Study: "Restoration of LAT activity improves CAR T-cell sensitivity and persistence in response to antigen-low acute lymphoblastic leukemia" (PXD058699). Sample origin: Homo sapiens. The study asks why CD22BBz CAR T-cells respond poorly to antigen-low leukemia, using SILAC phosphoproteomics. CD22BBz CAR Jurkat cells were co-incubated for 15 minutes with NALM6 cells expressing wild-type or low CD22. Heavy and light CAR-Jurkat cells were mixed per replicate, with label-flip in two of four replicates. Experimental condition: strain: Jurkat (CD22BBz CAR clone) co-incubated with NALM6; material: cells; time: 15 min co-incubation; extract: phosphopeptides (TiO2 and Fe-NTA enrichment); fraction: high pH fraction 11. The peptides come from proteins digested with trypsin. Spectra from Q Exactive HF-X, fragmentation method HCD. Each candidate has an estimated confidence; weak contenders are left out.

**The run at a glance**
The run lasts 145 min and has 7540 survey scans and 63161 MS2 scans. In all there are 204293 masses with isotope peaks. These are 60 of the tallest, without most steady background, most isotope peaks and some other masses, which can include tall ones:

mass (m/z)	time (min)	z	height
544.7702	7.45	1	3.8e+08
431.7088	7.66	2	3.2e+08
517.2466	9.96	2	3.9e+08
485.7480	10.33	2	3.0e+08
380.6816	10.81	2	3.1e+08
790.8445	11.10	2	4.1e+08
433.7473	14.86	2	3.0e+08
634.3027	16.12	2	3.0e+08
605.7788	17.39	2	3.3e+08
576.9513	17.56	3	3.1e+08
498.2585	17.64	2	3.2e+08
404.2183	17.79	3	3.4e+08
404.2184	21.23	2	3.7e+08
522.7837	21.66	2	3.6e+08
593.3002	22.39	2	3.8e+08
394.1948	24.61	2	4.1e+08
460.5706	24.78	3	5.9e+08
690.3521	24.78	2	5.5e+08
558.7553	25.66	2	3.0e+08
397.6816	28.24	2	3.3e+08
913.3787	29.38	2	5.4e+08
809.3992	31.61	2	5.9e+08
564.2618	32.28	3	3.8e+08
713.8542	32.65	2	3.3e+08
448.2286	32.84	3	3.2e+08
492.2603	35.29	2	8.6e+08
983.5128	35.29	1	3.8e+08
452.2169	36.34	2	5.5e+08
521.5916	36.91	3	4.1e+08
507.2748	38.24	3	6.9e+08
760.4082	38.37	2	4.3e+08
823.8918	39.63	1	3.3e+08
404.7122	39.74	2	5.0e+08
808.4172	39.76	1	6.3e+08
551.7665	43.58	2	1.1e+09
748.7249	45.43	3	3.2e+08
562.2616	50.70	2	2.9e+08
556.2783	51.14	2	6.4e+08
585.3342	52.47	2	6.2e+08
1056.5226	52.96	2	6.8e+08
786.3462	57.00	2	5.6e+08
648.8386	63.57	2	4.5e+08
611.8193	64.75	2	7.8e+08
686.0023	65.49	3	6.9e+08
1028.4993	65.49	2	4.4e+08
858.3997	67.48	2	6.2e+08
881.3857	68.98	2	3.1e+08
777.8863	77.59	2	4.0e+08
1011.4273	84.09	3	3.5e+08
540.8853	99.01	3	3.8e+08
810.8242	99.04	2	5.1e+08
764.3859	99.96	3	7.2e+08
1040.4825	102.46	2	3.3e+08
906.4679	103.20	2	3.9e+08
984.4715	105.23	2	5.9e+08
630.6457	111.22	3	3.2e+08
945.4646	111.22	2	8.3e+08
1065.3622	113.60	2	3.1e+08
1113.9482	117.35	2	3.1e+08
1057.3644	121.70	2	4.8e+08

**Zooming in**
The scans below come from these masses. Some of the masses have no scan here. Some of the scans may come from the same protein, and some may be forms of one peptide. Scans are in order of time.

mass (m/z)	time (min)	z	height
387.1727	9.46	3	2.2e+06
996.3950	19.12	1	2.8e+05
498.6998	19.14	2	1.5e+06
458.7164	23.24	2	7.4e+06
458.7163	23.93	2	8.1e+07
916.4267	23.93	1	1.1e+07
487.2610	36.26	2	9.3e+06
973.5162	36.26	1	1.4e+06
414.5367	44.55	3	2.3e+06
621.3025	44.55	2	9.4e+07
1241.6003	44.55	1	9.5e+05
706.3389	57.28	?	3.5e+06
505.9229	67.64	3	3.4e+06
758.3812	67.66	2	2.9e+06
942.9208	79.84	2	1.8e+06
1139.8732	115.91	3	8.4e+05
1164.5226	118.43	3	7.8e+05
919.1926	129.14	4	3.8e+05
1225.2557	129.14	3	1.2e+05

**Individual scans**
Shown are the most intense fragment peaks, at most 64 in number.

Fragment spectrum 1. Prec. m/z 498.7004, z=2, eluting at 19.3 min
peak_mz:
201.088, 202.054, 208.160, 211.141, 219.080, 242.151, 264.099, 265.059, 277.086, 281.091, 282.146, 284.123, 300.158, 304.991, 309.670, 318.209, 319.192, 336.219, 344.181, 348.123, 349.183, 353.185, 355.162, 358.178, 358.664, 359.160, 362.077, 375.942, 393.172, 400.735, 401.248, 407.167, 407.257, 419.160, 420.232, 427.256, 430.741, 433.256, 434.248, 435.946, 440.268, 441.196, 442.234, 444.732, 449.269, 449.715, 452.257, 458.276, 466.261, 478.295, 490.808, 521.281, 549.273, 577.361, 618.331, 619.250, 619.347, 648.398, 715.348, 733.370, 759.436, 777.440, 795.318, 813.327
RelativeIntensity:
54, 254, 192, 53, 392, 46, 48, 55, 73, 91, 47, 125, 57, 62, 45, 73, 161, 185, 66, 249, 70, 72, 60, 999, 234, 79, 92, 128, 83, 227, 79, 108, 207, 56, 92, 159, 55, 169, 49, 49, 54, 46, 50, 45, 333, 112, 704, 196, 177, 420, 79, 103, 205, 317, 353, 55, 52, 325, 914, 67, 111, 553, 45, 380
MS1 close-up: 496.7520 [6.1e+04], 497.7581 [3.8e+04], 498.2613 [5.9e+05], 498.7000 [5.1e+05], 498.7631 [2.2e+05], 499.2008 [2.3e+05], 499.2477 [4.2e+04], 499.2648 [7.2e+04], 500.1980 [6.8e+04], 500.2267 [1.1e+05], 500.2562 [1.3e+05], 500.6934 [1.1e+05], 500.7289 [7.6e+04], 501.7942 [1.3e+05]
Match: LS[Phospho]PS[Phospho]PSSR[Label:13C(6)], almost certain, 99%
Protein: Lamin-B1 (LMNB1, P20700) (or a close relative)
Peak identities: 452.257 (y4+); 619.250 (y5+); 358.664 (y6++); 281.091 (b2+); 434.248 (y4-H2O+); 521.281 (y5-H3PO4+); 618.331 (y6-H3PO4+); 309.670 (y6-H3PO4++); 393.172 (y7-H3PO4++); 449.715 (prec-H3PO4++)

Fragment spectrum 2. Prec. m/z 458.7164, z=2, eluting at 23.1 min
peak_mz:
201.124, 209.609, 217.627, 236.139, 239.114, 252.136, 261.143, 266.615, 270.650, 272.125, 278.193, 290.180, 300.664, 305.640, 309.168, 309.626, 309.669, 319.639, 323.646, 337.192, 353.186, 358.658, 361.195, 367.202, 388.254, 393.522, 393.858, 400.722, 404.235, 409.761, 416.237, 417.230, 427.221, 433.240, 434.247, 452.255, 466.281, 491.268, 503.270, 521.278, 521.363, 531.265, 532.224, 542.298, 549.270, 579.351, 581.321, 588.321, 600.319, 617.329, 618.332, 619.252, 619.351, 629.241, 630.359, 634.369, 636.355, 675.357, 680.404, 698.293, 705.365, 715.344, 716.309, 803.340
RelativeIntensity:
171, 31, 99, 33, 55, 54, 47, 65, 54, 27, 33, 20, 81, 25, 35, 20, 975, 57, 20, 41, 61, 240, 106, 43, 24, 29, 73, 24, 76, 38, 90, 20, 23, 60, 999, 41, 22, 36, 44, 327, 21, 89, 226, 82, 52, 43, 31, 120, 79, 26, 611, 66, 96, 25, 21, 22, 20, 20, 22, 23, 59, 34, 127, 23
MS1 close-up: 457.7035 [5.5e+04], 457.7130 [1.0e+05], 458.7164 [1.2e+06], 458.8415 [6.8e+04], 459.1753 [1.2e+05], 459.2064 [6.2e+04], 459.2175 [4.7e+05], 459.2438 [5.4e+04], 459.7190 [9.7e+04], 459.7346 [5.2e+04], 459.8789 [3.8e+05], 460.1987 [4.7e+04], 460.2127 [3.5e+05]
Match: LSPSPS[Phospho]SR[Label:13C(6)], about even, 50% or LSPSPSS[Phospho]R[Label:13C(6)], about even, 50%
Protein: Lamin-B1 (LMNB1, P20700) (or a close relative)
Peak identities (top candidate): 532.224 (y4+); 266.615 (y4++); 619.252 (y5+); 716.309 (y6+); 358.658 (y6++); 803.340 (y7+); 201.124 (b2+); 337.192 (y3-H3PO4+); 434.247 (y4-H3PO4+); 217.627 (y4-H3PO4++); 521.278 (y5-H3PO4+); 261.143 (y5-H3PO4++); 618.332 (y6-H3PO4+); 698.293 (y6-H2O+); 309.669 (y6-H3PO4++); 705.365 (y7-H3PO4+); 353.186 (y7-H3PO4++); 367.202 (b4-H2O+); 272.125 (internal-SPS)

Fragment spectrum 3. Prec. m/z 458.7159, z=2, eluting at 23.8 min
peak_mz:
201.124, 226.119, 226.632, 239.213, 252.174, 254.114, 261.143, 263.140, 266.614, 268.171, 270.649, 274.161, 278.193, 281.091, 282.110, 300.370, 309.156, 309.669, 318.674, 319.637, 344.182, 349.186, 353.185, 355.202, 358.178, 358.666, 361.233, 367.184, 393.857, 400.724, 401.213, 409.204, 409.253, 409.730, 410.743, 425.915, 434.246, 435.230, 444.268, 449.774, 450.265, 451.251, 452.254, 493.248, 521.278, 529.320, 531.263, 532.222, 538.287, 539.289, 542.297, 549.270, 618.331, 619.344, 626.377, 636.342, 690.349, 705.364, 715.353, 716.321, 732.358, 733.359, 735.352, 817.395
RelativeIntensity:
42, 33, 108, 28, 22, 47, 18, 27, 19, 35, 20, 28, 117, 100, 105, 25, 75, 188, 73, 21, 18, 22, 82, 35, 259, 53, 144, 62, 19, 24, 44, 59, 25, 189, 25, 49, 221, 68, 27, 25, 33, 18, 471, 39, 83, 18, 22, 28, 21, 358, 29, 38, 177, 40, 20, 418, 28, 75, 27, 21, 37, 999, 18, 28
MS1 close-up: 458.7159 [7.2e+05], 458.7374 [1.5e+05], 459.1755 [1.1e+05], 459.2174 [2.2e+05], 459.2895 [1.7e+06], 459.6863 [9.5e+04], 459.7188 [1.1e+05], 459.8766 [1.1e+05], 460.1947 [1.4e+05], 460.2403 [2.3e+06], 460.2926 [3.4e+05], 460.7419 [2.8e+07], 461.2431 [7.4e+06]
Compared with scan 1, the neutral mass is about 79.97 Da lighter. The peaks in common include scan 1's b2+ and y4+. Shifted by that mass, divided by the ion's charge: scan 1's y5+ to 539.289, y6++ to 318.674.
Match: LS[Phospho]PSPSSR[Label:13C(6)], almost certain, 99%
Protein: Lamin-B1 (LMNB1, P20700) (or a close relative)
Peak identities: 268.171 (y2+); 355.202 (y3+); 452.254 (y4+); 226.632 (y4++); 539.289 (y5+); 636.342 (y6+); 318.674 (y6++); 281.091 (b2+); 434.246 (y4-H2O+); 435.230 (y4-NH3+); 521.278 (y5-H2O+); 261.143 (y5-H2O++); 618.331 (y6-H2O+); 309.669 (y6-H2O++); 705.364 (y7-H3PO4+); 353.185 (y7-H3PO4++); 409.730 (prec-H3PO4++)

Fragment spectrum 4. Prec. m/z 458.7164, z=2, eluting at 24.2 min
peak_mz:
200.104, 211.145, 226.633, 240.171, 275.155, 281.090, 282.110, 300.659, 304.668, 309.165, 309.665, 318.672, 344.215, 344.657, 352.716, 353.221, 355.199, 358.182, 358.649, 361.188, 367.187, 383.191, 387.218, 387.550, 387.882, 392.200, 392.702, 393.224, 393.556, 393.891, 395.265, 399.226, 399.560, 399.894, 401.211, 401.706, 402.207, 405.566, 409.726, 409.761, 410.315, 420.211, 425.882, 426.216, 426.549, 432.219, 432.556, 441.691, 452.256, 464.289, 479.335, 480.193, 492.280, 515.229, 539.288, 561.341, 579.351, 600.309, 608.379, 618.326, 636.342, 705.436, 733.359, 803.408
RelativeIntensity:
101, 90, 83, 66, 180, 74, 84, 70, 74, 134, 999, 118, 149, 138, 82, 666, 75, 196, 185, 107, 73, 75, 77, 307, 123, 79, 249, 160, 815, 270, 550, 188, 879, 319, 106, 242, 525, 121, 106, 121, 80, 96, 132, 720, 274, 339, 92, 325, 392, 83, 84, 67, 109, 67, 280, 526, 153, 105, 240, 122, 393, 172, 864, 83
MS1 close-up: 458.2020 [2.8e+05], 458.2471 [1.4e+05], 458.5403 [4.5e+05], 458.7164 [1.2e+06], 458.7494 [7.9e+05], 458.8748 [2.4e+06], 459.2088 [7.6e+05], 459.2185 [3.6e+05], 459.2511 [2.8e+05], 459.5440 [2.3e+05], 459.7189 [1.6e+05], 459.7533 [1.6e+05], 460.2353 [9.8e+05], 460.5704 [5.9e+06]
Same precursor as scan 3 and at about the same time. The peaks in common include that scan's b2+, y3+, y4+, y4++, y5+, y6+ and y6++.
Match: LS[Phospho]PSPSSR[Label:13C(6)], almost certain, 98%
Protein: Lamin-B1 (LMNB1, P20700) (or a close relative)
Peak identities: 355.199 (y3+); 452.256 (y4+); 226.633 (y4++); 539.288 (y5+); 636.342 (y6+); 318.672 (y6++); 281.090 (b2+); 618.326 (y6-H2O+); 309.665 (y6-H2O++); 409.726 (prec-H3PO4++)

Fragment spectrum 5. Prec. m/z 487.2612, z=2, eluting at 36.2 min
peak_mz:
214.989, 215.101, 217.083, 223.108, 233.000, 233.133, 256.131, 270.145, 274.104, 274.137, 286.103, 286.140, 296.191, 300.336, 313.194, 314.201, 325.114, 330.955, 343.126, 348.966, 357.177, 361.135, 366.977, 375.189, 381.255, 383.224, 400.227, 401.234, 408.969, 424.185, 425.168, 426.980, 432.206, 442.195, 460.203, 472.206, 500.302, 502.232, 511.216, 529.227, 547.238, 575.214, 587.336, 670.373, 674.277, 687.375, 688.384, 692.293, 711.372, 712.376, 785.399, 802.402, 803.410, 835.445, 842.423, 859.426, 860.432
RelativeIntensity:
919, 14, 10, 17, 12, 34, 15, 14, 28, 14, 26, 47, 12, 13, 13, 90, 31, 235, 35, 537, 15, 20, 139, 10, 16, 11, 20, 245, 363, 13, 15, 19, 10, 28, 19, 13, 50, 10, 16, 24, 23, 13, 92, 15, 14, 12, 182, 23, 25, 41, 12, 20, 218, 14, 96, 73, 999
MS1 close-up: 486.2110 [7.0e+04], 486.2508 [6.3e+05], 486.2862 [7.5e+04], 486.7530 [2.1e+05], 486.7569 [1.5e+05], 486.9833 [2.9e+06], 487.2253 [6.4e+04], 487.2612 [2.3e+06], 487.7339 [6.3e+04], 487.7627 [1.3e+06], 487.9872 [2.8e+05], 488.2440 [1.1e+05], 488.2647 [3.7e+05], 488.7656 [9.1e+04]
Match: IGDTSVSYK[Label:2H(4)], almost certain, 99%
Protein: Lamin-B1 (LMNB1, P20700)
Peak identities: 314.201 (y2+); 401.234 (y3+); 500.302 (y4+); 587.336 (y5+); 688.384 (y6+); 803.410 (y7+); 860.432 (y8+); 286.140 (b3+); 296.191 (y2-H2O+); 383.224 (y3-H2O+); 670.373 (y6-H2O+); 785.399 (y7-H2O+); 842.423 (y8-H2O+); 217.083 (internal-DT); 274.104 (internal-GDT); 361.135 (internal-GDTS); 375.189 (internal-TSVS)

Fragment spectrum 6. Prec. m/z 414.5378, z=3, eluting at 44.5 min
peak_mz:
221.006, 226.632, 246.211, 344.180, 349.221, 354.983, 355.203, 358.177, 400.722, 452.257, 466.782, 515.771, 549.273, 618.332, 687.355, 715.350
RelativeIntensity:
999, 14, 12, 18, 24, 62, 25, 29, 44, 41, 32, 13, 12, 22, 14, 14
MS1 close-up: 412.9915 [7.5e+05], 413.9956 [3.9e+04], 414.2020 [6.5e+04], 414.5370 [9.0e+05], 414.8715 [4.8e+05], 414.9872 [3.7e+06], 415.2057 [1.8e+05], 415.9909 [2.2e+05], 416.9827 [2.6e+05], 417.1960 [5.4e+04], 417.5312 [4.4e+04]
Against scan 4, this peptide measures about 325.17 Da heavier. Shared peaks include that scan's y3+, y4+ and y4++.
Match: LK[Label:2H(4)]LS[Phospho]PS[Phospho]PSSR[Label:13C(6)], highly likely, 90%
Protein: Lamin-B1 (LMNB1, P20700) (or a close relative)
Peak identities: 355.203 (y3+); 452.257 (y4+); 226.632 (y4++); 246.211 (b2+); 618.332 (y6-H3PO4+); 515.771 (y9-H3PO4++)

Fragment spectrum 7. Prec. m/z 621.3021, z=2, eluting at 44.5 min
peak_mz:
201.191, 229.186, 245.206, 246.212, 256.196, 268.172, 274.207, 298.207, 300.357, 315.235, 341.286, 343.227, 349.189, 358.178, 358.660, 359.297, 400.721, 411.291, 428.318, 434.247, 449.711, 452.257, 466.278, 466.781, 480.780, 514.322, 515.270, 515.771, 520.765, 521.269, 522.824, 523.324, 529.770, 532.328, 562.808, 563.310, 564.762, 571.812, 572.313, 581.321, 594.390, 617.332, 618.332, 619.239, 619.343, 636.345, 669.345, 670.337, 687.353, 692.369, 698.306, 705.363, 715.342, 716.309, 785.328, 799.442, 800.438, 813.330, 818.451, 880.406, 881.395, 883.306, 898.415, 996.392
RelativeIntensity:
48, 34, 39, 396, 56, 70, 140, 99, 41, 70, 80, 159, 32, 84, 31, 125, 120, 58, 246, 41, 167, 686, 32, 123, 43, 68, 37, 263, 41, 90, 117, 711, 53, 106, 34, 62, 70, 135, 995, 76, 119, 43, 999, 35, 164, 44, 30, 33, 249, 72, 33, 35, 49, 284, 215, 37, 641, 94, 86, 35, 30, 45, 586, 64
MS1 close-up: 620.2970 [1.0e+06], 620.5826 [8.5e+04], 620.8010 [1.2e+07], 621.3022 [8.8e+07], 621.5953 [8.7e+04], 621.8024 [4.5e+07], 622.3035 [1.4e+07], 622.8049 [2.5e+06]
Match: LK[Label:2H(4)]LS[Phospho]PS[Phospho]PSSR[Label:13C(6)], almost certain, 99%
Protein: Lamin-B1 (LMNB1, P20700) (or a close relative)
Peak identities: 268.172 (y2+); 452.257 (y4+); 716.309 (y6+); 358.660 (y6++); 883.306 (y7+); 996.392 (y8+); 564.762 (y9++); 246.212 (b2+); 359.297 (b3+); 434.247 (y4-H2O+); 618.332 (y6-H3PO4+); 785.328 (y7-H3PO4+); 898.415 (y8-H3PO4+); 449.711 (y8-H3PO4++); 515.771 (y9-H3PO4++); 229.186 (b2-NH3+); 341.286 (b3-H2O+); 428.318 (b4-H3PO4+); 692.369 (b6-H3PO4+); 572.313 (prec-H3PO4++)

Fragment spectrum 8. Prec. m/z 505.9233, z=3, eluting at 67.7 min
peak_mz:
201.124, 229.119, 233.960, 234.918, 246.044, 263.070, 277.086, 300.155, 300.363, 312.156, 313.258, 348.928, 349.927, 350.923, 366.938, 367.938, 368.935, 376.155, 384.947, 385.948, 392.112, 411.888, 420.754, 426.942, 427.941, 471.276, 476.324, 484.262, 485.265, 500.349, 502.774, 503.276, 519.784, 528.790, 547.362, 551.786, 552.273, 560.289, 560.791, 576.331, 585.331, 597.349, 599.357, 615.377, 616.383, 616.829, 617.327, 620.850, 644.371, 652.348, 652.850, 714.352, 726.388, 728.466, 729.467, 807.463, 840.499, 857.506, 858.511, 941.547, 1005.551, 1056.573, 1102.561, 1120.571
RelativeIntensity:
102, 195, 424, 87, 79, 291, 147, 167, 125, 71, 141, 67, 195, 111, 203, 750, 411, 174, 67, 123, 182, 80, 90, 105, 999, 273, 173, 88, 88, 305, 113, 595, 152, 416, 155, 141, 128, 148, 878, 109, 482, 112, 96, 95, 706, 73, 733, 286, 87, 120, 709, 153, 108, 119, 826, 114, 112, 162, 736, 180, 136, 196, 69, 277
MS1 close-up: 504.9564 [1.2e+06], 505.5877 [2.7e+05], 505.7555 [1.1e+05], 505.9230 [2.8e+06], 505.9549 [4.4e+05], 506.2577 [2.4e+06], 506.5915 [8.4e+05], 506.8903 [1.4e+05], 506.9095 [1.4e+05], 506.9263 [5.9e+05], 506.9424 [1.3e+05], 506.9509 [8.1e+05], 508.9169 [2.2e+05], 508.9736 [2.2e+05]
Match: LALDM[Oxidation]EIS[Phospho]AYR[Label:13C(6)]K[Label:2H(4)], almost certain, 99%
Protein: Lamin-B1 (LMNB1, P20700)
Peak identities: 313.258 (y2+); 476.324 (y3+); 547.362 (y4+); 714.352 (y5+); 552.273 (y8++); 616.383 (y5-H3PO4+); 729.467 (y6-H3PO4+); 858.511 (y7-H3PO4+); 1005.551 (y8-H3PO4+); 503.276 (y8-H3PO4++); 1120.571 (y9-H3PO4+); 560.791 (y9-H3PO4++); 617.327 (y10-H3PO4++); 652.850 (y11-H3PO4++); 201.124 (internal-LD-CO); 229.119 (internal-LD); 263.070 (internal-DM[Oxidation]); 277.086 (internal-M[Oxidation]E); 300.155 (internal-ALD); 376.155 (internal-LDM[Oxidation]); 392.112 (internal-DM[Oxidation]E)

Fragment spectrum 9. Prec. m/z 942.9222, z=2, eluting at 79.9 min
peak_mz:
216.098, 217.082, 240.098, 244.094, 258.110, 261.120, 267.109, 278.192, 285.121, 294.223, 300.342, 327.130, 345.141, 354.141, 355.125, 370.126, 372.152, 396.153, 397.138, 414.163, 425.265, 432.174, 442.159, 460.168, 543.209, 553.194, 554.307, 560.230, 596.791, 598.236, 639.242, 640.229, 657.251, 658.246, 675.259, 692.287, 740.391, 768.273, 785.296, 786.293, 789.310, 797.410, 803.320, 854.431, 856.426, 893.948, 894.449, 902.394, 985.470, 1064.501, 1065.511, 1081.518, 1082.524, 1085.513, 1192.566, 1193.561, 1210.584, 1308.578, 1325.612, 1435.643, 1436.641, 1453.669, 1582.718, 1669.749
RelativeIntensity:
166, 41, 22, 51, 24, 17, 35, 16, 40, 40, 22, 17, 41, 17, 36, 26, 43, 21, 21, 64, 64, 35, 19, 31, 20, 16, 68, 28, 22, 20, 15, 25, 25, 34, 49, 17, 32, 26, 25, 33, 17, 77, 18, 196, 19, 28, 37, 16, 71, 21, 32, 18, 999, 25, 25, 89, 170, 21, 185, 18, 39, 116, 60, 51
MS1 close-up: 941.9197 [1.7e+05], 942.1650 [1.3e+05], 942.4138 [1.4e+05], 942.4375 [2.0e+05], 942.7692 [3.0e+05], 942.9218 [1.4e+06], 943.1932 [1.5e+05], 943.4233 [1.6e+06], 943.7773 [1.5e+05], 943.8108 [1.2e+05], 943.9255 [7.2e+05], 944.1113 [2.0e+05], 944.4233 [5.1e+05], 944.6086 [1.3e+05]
Match: NTSEQDQPMGGWEMIR[Label:13C(6)], almost certain, 99%
Protein: Lamin-B1 (LMNB1, P20700)
Peak identities: 294.223 (y2+); 425.265 (y3+); 554.307 (y4+); 740.391 (y5+); 797.410 (y6+); 854.431 (y7+); 985.470 (y8+); 1082.524 (y9+); 1210.584 (y10+); 1325.612 (y11+); 1453.669 (y12+); 1582.718 (y13+); 1669.749 (y14+); 216.098 (b2+); 432.174 (b4+); 560.230 (b5+); 675.259 (b6+); 803.320 (b7+); 1192.566 (y10-H2O+); 1193.561 (y10-NH3+); 596.791 (y10-H2O++); 1308.578 (y11-NH3+); 1436.641 (y12-NH3+); 285.121 (b3-H2O+); 414.163 (b4-H2O+); 543.209 (b5-NH3+); 657.251 (b6-H2O+); 786.293 (b7-NH3+); 217.082 (internal-SE); 240.098 (internal-EQ-H2O); 244.094 (internal-QD); 258.110 (internal-EQ); 327.130 (internal-SEQ-H2O); 345.141 (internal-SEQ); 372.152 (internal-QDQ); 460.168 (internal-SEQD)

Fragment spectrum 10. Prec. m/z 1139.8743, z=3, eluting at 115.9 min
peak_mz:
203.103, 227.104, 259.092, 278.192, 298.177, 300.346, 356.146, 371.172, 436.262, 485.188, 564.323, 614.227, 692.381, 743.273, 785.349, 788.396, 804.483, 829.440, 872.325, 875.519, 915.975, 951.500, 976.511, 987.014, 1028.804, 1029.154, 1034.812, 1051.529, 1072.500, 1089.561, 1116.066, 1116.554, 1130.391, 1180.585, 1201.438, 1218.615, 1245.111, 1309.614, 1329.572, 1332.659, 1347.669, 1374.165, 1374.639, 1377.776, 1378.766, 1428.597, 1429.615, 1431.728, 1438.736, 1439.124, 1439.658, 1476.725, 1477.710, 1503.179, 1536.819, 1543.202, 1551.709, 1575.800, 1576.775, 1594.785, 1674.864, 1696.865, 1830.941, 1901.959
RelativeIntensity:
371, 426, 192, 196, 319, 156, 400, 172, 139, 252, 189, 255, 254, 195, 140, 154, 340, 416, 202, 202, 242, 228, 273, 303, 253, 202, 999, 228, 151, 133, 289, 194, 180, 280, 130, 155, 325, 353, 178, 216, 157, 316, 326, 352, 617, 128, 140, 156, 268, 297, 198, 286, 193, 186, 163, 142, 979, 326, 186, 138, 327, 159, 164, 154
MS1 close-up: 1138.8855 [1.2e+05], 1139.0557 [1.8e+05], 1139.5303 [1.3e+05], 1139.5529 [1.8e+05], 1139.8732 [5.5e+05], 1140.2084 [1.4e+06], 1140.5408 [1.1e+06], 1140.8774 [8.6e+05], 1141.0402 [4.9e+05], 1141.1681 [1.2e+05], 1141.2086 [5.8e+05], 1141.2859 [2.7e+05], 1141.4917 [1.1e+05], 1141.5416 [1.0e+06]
Match: TTIPEEEEEEEEAAGVVVEEELFHQQGTPR[Label:13C(6)], almost certain, 99%
Protein: Lamin-B1 (LMNB1, P20700)
Peak identities: 278.192 (y2+); 436.262 (y4+); 564.323 (y5+); 692.381 (y6+); 829.440 (y7+); 976.511 (y8+); 1218.615 (y10+); 1347.669 (y11+); 1476.725 (y12+); 1575.800 (y13+); 788.396 (y13++); 1674.864 (y14+); 1830.941 (y16+); 915.975 (y16++); 1901.959 (y17+); 951.500 (y17++); 987.014 (y18++); 1051.529 (y19++); 1116.066 (y20++); 1180.585 (y21++); 1245.111 (y22++); 1309.614 (y23++); 1374.165 (y24++); 1503.179 (y26++); 1551.709 (y27++); 1034.812 (y27+++); 1072.500 (y28+++); 203.103 (b2+); 1543.202 (y27-NH3++); 298.177 (b3-H2O+); 227.104 (internal-PE); 259.092 (internal-EE); 356.146 (internal-PEE); 485.188 (internal-PEEE); 743.273 (internal-PEEEEE)

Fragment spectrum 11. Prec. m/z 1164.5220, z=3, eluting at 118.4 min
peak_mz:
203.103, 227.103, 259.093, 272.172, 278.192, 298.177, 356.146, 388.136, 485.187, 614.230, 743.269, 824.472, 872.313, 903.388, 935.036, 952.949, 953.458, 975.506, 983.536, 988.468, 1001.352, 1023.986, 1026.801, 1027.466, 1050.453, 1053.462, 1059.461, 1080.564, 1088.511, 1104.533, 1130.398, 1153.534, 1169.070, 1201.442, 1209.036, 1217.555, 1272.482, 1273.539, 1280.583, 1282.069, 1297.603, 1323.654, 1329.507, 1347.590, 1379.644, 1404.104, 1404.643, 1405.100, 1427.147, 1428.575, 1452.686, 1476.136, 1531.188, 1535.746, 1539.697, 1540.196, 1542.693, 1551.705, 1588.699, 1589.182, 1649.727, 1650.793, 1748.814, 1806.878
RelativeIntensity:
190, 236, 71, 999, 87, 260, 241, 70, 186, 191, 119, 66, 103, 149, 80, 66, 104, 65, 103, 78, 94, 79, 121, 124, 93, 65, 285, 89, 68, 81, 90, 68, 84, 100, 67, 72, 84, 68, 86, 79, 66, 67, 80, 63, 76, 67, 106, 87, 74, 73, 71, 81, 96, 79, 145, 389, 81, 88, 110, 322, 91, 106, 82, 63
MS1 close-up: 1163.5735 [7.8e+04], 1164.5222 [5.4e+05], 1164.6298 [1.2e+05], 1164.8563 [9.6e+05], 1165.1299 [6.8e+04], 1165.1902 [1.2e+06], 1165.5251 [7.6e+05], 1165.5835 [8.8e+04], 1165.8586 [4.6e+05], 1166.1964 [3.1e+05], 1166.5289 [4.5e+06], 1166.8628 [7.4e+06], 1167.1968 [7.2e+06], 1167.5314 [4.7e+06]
Relative to scan 10, the neutral mass is about 73.94 Da heavier. Shared peaks include scan 10's b2+. Shifted by that mass, divided by the ion's charge: that scan's y7+ to 903.388, y8+ to 1050.453, y13+ to 1649.727, y14+ to 1748.814, y16++ to 952.949.
Match: TTIPEEEEEEEEAAGVVVEEELFHQQGT[Phospho]PR, almost certain, 99%
Protein: Lamin-B1 (LMNB1, P20700)
Peak identities: 272.172 (y2+); 903.388 (y7+); 1050.453 (y8+); 1649.727 (y13+); 1748.814 (y14+); 952.949 (y16++); 988.468 (y17++); 1023.986 (y18++); 1088.511 (y19++); 1217.555 (y21++); 1282.069 (y22++); 1588.699 (y27++); 1059.461 (y27+++); 203.103 (b2+); 1323.654 (y11-H3PO4+); 1452.686 (y12-H3PO4+); 1209.036 (y21-NH3++); 1297.603 (y23-H3PO4++); 1539.697 (y27-H3PO4++); 298.177 (b3-H2O+); 356.146 (internal-PEE); 388.136 (internal-EEE); 485.187 (internal-PEEE); 614.230 (internal-PEEEE); 953.458 (y16++ iso1); 1540.196 (y27-H3PO4++ iso1)

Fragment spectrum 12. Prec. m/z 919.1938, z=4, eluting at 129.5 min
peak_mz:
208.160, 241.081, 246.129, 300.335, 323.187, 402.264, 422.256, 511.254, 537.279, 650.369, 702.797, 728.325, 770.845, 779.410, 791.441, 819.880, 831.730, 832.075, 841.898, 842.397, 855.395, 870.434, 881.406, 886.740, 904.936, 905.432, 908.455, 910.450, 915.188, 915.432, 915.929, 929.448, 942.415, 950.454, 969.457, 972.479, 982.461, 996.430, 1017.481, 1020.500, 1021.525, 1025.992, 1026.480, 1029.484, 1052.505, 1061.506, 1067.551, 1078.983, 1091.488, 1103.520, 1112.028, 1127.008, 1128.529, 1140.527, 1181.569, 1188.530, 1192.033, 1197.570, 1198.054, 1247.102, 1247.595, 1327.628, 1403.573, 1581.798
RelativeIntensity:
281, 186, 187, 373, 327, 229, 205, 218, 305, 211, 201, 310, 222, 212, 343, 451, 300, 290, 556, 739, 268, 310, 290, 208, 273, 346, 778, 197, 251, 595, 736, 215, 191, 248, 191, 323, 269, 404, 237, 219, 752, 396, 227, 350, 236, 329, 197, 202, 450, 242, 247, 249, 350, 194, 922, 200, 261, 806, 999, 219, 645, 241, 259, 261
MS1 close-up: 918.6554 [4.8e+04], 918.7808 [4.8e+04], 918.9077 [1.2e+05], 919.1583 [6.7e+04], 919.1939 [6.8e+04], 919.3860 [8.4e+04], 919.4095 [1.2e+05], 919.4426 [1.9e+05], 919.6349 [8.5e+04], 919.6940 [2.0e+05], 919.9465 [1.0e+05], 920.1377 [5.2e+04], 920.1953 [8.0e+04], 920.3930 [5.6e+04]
Match: R[Label:13C(6)]VDVEESEASSSVSISHSASATGNVC[Carbamidomethyl]IEEIDVDGK[Label:2H(4)], almost certain, 98%
Protein: Lamin-B1 (LMNB1, P20700)
Peak identities: 208.160 (y2+); 323.187 (y3+); 422.256 (y4+); 537.279 (y5+); 650.369 (y6+); 779.410 (y7+); 908.455 (y8+); 1021.525 (y9+); 1181.569 (y10+); 1103.520 (y21++); 950.454 (b8+); 511.254 (b9++); 1581.798 (b15+); 982.461 (b19++); 1025.992 (b20++); 1061.506 (b21++); 1112.028 (b22++); 1140.527 (b23++); 1197.570 (b24++); 1247.102 (b25++); 831.730 (b25+++); 1091.488 (b10-NH3+); 1017.481 (b20-NH3++); 1052.505 (b21-H2O++); 1188.530 (b24-H2O++)

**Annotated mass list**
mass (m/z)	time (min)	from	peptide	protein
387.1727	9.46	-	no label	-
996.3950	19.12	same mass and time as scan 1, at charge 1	LS[Phospho]PS[Phospho]PSSR[Label:13C(6)]	LMNB1 (or a close relative)
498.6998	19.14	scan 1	LS[Phospho]PS[Phospho]PSSR[Label:13C(6)]	LMNB1 (or a close relative)
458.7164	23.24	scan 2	LSPSPS[Phospho]SR[Label:13C(6)] (site uncertain)	LMNB1 (or a close relative)
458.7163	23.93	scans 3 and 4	LS[Phospho]PSPSSR[Label:13C(6)]	LMNB1 (or a close relative)
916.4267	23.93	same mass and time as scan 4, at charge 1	LS[Phospho]PSPSSR[Label:13C(6)]	LMNB1 (or a close relative)
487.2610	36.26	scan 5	IGDTSVSYK[Label:2H(4)]	LMNB1
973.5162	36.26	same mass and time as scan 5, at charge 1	IGDTSVSYK[Label:2H(4)]	LMNB1
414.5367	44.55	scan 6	LK[Label:2H(4)]LS[Phospho]PS[Phospho]PSSR[Label:13C(6)]	LMNB1 (or a close relative)
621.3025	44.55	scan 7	LK[Label:2H(4)]LS[Phospho]PS[Phospho]PSSR[Label:13C(6)]	LMNB1 (or a close relative)
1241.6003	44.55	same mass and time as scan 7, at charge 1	LK[Label:2H(4)]LS[Phospho]PS[Phospho]PSSR[Label:13C(6)]	LMNB1 (or a close relative)
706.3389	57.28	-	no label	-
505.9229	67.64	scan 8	LALDM[Oxidation]EIS[Phospho]AYR[Label:13C(6)]K[Label:2H(4)]	LMNB1
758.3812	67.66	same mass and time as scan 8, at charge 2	LALDM[Oxidation]EIS[Phospho]AYR[Label:13C(6)]K[Label:2H(4)]	LMNB1
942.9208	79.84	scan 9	NTSEQDQPMGGWEMIR[Label:13C(6)]	LMNB1
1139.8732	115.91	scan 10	TTIPEEEEEEEEAAGVVVEEELFHQQGTPR[Label:13C(6)]	LMNB1
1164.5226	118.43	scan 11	TTIPEEEEEEEEAAGVVVEEELFHQQGT[Phospho]PR	LMNB1
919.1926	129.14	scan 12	R[Label:13C(6)]VDVEESEASSSVSISHSASATGNVC[Carbamidomethyl]IEEIDVDGK[Label:2H(4)]	LMNB1
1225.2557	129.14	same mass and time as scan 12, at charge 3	R[Label:13C(6)]VDVEESEASSSVSISHSASATGNVC[Carbamidomethyl]IEEIDVDGK[Label:2H(4)]	LMNB1

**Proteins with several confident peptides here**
- Scans 1, 2, 3, 4, 5, 6, 7, 8, 9, 10, 11 and 12: 7 peptides of Lamin-B1 (LMNB1, P20700). These scans cover residues 368-379, 388-397, 418-452, 458-473, 475-483 and 548-577 of its 586 residues. 2 of the peptides could also come from a close relative.